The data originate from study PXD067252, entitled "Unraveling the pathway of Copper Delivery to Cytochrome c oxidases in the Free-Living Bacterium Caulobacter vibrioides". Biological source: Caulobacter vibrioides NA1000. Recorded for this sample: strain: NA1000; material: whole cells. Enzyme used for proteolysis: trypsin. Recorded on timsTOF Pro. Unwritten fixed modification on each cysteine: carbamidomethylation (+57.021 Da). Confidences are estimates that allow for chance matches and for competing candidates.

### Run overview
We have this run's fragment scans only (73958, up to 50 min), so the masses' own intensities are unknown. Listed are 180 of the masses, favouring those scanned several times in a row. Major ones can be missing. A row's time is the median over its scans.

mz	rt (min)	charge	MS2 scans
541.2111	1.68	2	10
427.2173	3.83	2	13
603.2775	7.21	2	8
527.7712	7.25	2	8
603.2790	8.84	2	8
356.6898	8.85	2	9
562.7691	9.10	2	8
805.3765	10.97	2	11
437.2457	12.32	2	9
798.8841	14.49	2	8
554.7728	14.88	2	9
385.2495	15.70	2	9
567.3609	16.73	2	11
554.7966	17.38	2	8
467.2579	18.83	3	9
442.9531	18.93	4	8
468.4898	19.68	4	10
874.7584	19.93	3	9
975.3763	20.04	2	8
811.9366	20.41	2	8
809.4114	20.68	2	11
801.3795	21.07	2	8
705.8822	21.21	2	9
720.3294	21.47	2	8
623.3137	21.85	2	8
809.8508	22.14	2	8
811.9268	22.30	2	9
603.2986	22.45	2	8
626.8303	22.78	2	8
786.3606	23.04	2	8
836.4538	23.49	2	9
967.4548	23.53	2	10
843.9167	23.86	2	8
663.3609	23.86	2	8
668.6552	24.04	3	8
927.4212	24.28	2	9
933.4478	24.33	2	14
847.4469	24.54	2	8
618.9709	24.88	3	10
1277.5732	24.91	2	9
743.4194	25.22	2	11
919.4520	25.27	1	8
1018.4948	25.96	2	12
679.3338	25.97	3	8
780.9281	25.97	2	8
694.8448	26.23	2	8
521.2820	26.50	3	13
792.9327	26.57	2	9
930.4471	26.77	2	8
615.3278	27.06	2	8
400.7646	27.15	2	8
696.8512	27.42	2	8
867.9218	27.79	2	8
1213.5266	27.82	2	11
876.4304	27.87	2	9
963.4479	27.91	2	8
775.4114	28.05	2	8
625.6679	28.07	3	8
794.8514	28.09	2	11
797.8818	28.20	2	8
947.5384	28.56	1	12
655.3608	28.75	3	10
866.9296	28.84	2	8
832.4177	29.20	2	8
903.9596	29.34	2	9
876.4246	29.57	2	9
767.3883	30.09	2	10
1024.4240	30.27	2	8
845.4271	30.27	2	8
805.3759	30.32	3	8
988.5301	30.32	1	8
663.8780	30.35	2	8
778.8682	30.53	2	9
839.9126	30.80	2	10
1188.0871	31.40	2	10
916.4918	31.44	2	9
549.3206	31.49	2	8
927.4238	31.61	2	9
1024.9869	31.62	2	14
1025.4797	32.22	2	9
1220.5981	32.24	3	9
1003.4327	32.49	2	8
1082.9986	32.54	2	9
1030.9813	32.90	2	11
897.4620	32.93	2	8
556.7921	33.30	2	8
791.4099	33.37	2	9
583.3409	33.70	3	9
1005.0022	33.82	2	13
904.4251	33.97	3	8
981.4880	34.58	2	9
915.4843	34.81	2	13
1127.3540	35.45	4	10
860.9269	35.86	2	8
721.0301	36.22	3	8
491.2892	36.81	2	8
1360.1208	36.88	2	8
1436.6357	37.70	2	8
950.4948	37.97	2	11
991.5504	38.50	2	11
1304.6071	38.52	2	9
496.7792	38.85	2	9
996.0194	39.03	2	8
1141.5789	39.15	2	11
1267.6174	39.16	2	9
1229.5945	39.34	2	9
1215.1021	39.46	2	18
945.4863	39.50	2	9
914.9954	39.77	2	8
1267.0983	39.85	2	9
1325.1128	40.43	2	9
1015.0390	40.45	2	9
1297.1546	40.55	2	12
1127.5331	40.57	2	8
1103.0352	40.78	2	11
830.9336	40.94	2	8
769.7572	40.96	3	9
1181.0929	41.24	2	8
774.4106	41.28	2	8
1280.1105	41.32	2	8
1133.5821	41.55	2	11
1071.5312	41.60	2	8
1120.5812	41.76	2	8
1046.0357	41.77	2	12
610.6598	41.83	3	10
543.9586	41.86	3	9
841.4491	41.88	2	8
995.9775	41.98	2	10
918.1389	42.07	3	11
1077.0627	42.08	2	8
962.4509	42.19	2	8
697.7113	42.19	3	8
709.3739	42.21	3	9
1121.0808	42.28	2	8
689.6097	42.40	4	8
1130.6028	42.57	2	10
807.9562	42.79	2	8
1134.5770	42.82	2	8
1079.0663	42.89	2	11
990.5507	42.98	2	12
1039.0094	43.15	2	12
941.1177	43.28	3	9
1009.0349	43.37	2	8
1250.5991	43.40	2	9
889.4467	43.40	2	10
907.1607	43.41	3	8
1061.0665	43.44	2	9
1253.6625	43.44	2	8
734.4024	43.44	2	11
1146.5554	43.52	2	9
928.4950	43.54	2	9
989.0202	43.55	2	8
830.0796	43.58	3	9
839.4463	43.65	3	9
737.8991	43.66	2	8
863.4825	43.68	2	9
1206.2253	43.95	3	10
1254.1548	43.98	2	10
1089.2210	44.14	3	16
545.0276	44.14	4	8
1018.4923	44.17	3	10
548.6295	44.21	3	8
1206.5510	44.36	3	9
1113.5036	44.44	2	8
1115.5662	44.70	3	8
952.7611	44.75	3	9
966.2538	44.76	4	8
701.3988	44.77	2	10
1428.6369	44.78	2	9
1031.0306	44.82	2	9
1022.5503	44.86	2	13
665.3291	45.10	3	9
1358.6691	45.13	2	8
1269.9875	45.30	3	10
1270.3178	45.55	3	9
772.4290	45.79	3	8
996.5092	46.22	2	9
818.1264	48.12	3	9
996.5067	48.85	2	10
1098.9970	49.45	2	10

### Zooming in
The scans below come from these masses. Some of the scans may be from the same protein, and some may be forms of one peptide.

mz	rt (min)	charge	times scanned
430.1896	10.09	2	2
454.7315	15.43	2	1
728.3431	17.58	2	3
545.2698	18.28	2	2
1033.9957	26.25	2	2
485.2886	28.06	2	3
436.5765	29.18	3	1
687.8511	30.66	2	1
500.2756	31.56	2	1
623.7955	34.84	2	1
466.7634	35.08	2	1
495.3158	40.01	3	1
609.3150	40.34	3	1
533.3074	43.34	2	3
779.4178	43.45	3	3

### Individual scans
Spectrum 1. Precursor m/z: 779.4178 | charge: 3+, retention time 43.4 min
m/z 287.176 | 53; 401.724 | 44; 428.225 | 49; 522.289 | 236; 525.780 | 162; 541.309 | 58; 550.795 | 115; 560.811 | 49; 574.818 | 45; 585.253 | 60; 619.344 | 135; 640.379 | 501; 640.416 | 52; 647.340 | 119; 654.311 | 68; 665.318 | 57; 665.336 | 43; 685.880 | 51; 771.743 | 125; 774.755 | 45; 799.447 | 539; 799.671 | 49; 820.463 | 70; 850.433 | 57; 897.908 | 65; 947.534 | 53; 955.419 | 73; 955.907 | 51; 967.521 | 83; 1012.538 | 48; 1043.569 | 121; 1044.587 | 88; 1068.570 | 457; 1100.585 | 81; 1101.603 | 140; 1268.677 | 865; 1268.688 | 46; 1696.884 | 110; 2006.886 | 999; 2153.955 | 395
Match: ARAEIVPTETPAGPFPLEVWR
How sure: 0.90
Protein: Acetyltransferase, GNAT family (CCNA_00859, A0A0H3C7Z7)
Ions assigned:
* 1268.677 = y11
* 799.447 = y6
* 640.379 = b6
* 1068.570 = b10
* 522.289 = y8^2
* 525.780 = b10-H2O^2
* 1043.569 = y8
* 647.340 = b13^2
* 550.795 = y9^2
* 1696.884 = y15
* 967.521 = b9
* 1100.585 = y9
* 820.463 = b8-H2O
* 541.309 = b5
* 428.225 = b4

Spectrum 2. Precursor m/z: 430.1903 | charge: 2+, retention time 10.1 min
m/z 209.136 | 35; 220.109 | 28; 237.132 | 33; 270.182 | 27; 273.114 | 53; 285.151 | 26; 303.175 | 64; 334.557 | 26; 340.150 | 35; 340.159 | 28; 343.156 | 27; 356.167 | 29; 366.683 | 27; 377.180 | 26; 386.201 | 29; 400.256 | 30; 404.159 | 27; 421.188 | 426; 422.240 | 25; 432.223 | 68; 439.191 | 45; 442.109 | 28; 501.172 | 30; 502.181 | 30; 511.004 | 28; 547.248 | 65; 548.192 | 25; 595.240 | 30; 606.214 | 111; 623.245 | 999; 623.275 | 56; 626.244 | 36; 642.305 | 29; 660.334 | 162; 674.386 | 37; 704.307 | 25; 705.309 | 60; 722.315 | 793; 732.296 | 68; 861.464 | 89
Match: HVSDMDR
How sure: 0.95
Protein: Acetyltransferase, GNAT family (CCNA_00859, A0A0H3C7Z7)
Ions assigned:
* 623.245 = y5
* 722.315 = y6
* 421.188 = y3
* 606.214 = y5-NH3
* 273.114 = y2-NH3
* 439.191 = b4
* 209.136 = a2
* 237.132 = b2
* 404.159 = y3-NH3
* 704.307 = y6-H2O

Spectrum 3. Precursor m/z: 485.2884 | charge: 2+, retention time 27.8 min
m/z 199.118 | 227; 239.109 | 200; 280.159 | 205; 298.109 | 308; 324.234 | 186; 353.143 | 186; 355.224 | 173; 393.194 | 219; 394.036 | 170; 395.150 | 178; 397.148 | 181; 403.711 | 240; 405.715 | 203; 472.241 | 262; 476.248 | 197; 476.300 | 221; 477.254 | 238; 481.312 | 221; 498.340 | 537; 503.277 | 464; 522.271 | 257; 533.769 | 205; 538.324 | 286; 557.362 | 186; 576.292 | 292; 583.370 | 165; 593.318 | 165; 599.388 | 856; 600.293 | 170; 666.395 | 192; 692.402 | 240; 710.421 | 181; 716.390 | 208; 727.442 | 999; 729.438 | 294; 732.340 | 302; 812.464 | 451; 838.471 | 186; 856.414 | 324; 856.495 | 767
Match: LEQTPLIR
How sure: 0.99
Protein: 3-oxoacyl-ACP synthase (CCNA_00907, A0A0H3C839)
Ions assigned:
* 727.442 = y6
* 599.388 = y5
* 856.495 = y7
* 498.340 = y4
* 472.241 = b4
* 481.312 = y4-NH3
* 710.421 = y6-NH3
* 355.224 = y6-H2O^2

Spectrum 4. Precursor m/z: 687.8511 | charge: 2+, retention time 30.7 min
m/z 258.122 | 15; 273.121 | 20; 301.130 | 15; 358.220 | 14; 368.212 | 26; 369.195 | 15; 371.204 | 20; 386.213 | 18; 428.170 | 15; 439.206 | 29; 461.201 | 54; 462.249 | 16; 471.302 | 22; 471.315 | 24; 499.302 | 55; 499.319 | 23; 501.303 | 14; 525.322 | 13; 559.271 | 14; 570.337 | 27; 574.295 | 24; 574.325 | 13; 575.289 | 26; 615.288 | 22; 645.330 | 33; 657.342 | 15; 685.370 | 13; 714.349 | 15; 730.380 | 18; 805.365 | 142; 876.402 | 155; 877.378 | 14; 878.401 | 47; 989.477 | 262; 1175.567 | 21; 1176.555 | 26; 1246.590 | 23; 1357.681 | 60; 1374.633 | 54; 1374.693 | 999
Match: KAWLACAIGNDR
How sure: 0.99
Protein: Acetyltransferase, GNAT family (CCNA_00859, A0A0H3C7Z7)
Ions assigned:
* 1374.693 = precursor
* 989.477 = y9
* 876.402 = y8
* 805.365 = y7
* 499.302 = b4
* 645.330 = y6
* 570.337 = b5
* 368.212 = b3-H2O
* 574.295 = y5
* 1246.590 = y11
* 615.288 = y11-NH3^2
* 1175.567 = y10
* 273.121 = y2-NH3
* 371.204 = AWL internal
* 386.213 = b3
* 730.380 = b6
* 369.195 = b3-NH3
* 358.220 = a3

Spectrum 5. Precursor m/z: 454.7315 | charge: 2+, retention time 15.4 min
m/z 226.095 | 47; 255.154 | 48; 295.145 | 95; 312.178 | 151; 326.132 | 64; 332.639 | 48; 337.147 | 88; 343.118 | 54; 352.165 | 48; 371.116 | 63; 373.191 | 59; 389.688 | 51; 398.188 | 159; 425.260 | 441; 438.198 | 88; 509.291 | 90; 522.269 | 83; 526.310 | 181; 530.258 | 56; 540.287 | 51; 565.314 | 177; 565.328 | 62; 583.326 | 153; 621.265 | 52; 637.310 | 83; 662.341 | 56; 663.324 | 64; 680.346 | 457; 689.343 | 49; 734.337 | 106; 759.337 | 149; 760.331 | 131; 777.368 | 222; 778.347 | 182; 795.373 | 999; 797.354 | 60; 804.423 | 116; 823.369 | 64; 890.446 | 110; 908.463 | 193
Match: unknown

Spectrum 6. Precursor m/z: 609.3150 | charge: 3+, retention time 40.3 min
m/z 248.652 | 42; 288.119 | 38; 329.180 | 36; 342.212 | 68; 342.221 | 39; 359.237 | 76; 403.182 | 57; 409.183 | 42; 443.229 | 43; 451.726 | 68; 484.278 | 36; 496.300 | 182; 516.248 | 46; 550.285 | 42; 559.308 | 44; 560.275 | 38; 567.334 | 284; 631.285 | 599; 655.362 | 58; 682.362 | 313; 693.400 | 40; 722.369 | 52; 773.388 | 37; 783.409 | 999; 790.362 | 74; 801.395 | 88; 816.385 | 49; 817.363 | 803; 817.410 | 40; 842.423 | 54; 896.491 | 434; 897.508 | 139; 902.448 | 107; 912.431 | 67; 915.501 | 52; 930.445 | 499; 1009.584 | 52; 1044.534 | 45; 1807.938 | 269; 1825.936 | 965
Match: MRDIDWLLTDAHALR
How sure: 0.99
Protein: Acetyltransferase, GNAT family (CCNA_00859, A0A0H3C7Z7)
Ions assigned:
* 783.409 = y7
* 1825.936 = precursor
* 817.363 = b6
* 631.285 = b5
* 930.445 = b7
* 896.491 = y8
* 682.362 = y6
* 567.334 = y5
* 496.300 = y4
* 902.448 = a7
* 359.237 = y3
* 342.212 = y3-NH3
* 912.431 = b7-H2O
* 1009.584 = y9
* 248.652 = y4^2
* 409.183 = b6^2
* 817.410 = b14-H2O^2
* 288.119 = TDA internal

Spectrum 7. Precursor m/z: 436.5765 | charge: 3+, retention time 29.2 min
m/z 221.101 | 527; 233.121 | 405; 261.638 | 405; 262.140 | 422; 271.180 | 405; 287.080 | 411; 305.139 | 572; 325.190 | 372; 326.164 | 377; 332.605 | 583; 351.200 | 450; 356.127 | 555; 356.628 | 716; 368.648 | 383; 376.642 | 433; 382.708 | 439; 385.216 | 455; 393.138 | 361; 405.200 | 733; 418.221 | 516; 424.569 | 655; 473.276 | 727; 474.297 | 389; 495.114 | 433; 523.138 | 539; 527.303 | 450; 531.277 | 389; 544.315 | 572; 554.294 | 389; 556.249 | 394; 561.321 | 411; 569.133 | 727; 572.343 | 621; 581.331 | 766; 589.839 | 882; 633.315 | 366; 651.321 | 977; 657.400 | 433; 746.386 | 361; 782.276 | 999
Match: EHRLDLANALR
How sure: 0.90
Protein: Acetyltransferase, GNAT family (CCNA_00859, A0A0H3C7Z7)
Ions assigned:
* 651.321 = b5
* 589.839 = y10^2
* 581.331 = y10-NH3^2
* 405.200 = b3-H2O
* 473.276 = y4
* 544.315 = y5
* 418.221 = b7^2
* 385.216 = RLD internal
* 527.303 = y5-NH3
* 382.708 = b6^2
* 657.400 = y6
* 271.180 = y2-NH3
* 326.164 = b5^2
* 633.315 = b5-H2O
* 746.386 = b6-H2O

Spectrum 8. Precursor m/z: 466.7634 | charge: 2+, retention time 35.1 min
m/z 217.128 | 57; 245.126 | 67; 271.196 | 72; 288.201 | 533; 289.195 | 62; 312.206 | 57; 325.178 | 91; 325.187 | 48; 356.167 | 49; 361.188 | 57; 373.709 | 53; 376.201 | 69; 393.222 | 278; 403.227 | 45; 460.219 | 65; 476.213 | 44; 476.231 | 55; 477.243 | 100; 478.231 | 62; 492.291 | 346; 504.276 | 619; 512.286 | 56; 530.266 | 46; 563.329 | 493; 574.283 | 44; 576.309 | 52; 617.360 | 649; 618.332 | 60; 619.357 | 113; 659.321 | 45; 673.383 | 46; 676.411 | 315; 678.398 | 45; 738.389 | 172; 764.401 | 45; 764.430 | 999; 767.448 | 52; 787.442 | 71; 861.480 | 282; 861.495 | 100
Match: APFLTDIR
How sure: 0.99
Protein: histidine kinase (CCNA_02853, A0A0H3CAV5)
Ions assigned:
* 764.430 = y6
* 617.360 = y5
* 504.276 = y4
* 288.201 = y2
* 861.480 = y7
* 245.126 = PF internal
* 512.286 = b5-H2O
* 373.709 = y6-H2O^2
* 403.227 = y3
* 574.283 = PFLTD internal

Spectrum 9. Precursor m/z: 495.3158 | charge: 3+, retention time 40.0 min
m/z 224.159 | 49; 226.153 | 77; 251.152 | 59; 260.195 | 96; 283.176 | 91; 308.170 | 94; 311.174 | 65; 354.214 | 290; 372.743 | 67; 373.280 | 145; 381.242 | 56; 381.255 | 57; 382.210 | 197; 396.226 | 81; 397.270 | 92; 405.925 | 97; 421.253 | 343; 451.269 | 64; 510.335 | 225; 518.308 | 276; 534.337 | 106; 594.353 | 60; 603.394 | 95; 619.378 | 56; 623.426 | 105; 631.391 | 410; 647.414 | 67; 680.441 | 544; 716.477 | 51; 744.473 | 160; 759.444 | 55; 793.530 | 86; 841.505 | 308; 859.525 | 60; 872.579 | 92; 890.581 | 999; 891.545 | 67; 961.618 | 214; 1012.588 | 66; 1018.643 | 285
Match: VLGPVGAPIGLHLIK
How sure: 0.99
Protein: Acetyltransferase, GNAT family (CCNA_00859, A0A0H3C7Z7)
Ions assigned:
* 890.581 = y8
* 680.441 = y6
* 631.391 = PIGLHL internal
* 421.253 = IGLH internal
* 1018.643 = y10
* 518.308 = PIGLH internal
* 510.335 = y4
* 961.618 = y9
* 373.280 = y3
* 623.426 = y5
* 260.195 = y2
* 308.170 = GLH internal
* 397.270 = y7^2
* 793.530 = y7
* 594.353 = b7
* 251.152 = LH internal

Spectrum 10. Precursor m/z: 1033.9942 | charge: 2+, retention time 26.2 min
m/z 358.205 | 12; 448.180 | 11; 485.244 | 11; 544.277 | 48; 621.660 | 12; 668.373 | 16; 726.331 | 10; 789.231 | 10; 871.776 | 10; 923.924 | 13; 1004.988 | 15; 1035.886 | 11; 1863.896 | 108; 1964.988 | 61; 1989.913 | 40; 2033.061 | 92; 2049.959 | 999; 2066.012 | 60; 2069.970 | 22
Match: no peptide assigned

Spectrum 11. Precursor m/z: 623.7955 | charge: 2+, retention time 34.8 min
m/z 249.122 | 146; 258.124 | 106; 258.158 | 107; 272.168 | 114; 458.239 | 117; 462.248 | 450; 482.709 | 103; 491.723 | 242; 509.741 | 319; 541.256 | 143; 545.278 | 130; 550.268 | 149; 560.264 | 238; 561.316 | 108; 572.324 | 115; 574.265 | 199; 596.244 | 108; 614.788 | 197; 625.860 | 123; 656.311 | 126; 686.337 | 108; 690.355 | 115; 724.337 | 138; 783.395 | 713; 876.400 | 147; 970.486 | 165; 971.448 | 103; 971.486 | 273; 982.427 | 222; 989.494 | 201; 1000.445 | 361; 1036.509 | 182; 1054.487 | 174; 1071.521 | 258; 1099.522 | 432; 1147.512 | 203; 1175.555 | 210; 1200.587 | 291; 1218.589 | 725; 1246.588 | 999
Compared with scan 4, this peptide measures about 128.11 Da lighter. Shared peaks include that scan's y8, y9 and y10.
Match: AWLACAIGNDR
How sure: 0.90
Protein: Acetyltransferase, GNAT family (CCNA_00859, A0A0H3C7Z7)
Ions assigned:
* 971.486 = y9-H2O
* 1175.555 = y10
* 989.494 = y9
* 614.788 = precursor-H2O^2
* 1054.487 = b10-H2O
* 876.400 = y8
* 258.124 = b2

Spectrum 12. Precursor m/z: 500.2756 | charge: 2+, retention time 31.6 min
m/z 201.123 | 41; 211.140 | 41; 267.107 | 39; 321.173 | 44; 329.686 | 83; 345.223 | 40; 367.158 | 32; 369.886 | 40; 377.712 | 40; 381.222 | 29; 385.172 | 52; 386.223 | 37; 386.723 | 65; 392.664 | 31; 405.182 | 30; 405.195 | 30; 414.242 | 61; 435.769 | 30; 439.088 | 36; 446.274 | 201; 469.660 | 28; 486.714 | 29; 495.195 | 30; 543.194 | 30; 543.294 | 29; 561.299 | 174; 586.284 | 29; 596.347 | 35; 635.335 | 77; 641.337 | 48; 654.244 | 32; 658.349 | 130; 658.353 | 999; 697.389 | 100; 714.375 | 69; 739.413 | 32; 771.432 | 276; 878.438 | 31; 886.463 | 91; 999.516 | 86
Match: LDLPDTAVR
How sure: 0.99
Protein: 3-oxoacyl-ACP synthase (CCNA_00907, A0A0H3C839)
Ions assigned:
* 658.353 = y6
* 771.432 = y7
* 446.274 = y4
* 561.299 = y5
* 886.463 = y8
* 329.686 = y6^2
* 385.172 = PDTA internal
* 641.337 = y6-NH3
* 321.173 = y6-NH3^2
* 201.123 = a2
* 345.223 = y3
* 377.712 = y7-NH3^2
* 386.223 = y7^2
* 543.294 = y5-H2O

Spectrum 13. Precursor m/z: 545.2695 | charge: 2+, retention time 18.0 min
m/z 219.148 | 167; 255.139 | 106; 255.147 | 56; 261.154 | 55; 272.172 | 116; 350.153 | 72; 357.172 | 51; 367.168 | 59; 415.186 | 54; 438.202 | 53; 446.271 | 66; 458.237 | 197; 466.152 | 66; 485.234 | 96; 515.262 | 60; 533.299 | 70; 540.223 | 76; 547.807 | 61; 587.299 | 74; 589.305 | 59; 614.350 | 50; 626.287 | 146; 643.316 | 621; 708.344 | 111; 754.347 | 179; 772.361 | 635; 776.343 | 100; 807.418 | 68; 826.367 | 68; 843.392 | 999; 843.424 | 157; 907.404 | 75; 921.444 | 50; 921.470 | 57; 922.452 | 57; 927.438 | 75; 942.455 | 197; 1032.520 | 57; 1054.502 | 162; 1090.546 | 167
Match: FVAEGQGEPR
How sure: 0.99
Protein: Ribonuclease, CafA family (CCNA_02426, A0A0H3C9R2)
Ions assigned:
* 843.392 = y8
* 772.361 = y7
* 643.316 = y6
* 458.237 = y4
* 942.455 = y9
* 754.347 = y7-H2O
* 219.148 = a2
* 626.287 = y6-NH3
* 272.172 = y2
* 826.367 = y8-NH3
* 255.147 = y2-NH3

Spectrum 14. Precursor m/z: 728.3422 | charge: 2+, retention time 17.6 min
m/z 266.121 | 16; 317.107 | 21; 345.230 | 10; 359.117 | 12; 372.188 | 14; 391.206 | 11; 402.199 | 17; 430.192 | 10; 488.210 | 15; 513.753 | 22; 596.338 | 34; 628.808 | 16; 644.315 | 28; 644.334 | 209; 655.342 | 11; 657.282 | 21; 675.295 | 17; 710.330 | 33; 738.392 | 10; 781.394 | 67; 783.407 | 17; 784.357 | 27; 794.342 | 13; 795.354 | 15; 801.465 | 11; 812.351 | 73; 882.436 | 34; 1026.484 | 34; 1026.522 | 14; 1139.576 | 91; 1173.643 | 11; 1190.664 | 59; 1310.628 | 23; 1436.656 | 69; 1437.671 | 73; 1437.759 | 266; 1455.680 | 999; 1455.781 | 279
Match: SGGDLGSTHPSDAVR
How sure: 0.90
Protein: Zinc metalloprotease (CCNA_00921, A0A0H3C6T5)
Ions assigned:
* 1455.680 = precursor
* 644.334 = y6
* 1139.576 = y11
* 812.351 = b9
* 781.394 = y7
* 1026.484 = y10
* 882.436 = y8
* 784.357 = a9
* 513.753 = y10^2
* 317.107 = b4
* 657.282 = b8-H2O
* 675.295 = b8
* 402.199 = a5
* 794.342 = b9-H2O
* 391.206 = y7^2
* 345.230 = y3
* 430.192 = b5

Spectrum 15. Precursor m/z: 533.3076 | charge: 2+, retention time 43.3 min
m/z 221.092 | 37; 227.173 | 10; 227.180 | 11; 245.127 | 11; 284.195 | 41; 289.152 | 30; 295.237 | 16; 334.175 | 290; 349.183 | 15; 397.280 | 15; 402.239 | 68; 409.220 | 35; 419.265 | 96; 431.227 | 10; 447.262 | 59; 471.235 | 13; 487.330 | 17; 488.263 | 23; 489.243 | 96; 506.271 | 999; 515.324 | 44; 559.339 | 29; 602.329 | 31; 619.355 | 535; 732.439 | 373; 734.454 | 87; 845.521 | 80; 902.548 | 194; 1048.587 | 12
Match: YGLLLPFSR
How sure: 0.99
Protein: Zinc metalloprotease (CCNA_00921, A0A0H3C6T5)
Ions assigned:
* 506.271 = y4
* 619.355 = y5
* 732.439 = y6
* 334.175 = b3
* 902.548 = y8
* 489.243 = y4-NH3
* 419.265 = a4
* 845.521 = y7
* 447.262 = b4
* 284.195 = GLL internal
* 221.092 = b2
* 409.220 = y3
* 602.329 = y5-NH3
* 488.263 = y4-H2O
* 397.280 = GLLL internal
* 245.127 = y2-NH3
* 227.173 = LL internal

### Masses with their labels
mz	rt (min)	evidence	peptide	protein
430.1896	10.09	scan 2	HVSDMDR	Acetyltransferase, GNAT family (A0A0H3C7Z7)
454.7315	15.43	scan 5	not assigned	-
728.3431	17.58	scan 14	SGGDLGSTHPSDAVR	Zinc metalloprotease (A0A0H3C6T5)
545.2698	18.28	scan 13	FVAEGQGEPR	Ribonuclease, CafA family (A0A0H3C9R2)
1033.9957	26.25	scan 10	not assigned	-
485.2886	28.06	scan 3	LEQTPLIR	3-oxoacyl-ACP synthase (A0A0H3C839)
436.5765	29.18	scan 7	EHRLDLANALR	Acetyltransferase, GNAT family (A0A0H3C7Z7)
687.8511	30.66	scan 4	KAWLACAIGNDR	Acetyltransferase, GNAT family (A0A0H3C7Z7)
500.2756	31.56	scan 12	LDLPDTAVR	3-oxoacyl-ACP synthase (A0A0H3C839)
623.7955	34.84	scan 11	AWLACAIGNDR	Acetyltransferase, GNAT family (A0A0H3C7Z7)
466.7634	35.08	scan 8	APFLTDIR	histidine kinase (A0A0H3CAV5)
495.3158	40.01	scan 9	VLGPVGAPIGLHLIK	Acetyltransferase, GNAT family (A0A0H3C7Z7)
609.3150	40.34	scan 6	MRDIDWLLTDAHALR	Acetyltransferase, GNAT family (A0A0H3C7Z7)
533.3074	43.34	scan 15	YGLLLPFSR	Zinc metalloprotease (A0A0H3C6T5)
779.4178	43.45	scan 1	ARAEIVPTETPAGPFPLEVWR	Acetyltransferase, GNAT family (A0A0H3C7Z7)

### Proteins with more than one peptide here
- Scans 1, 2, 4, 6, 7, 9 and 11: 7 peptides of Acetyltransferase, GNAT family (CCNA_00859, A0A0H3C7Z7). These scans cover residues 1-15, 49-55, 80-90, 187-201, 238-249 and 262-282 of its 295 residues.
- Scans 3 and 12: 2 peptides of 3-oxoacyl-ACP synthase (CCNA_00907, A0A0H3C839). These scans cover residues 44-51 and 181-189 of its 242 residues.
- Scans 14 and 15: 2 peptides of Zinc metalloprotease (CCNA_00921, A0A0H3C6T5). These scans cover residues 177-185 and 224-238 of its 251 residues.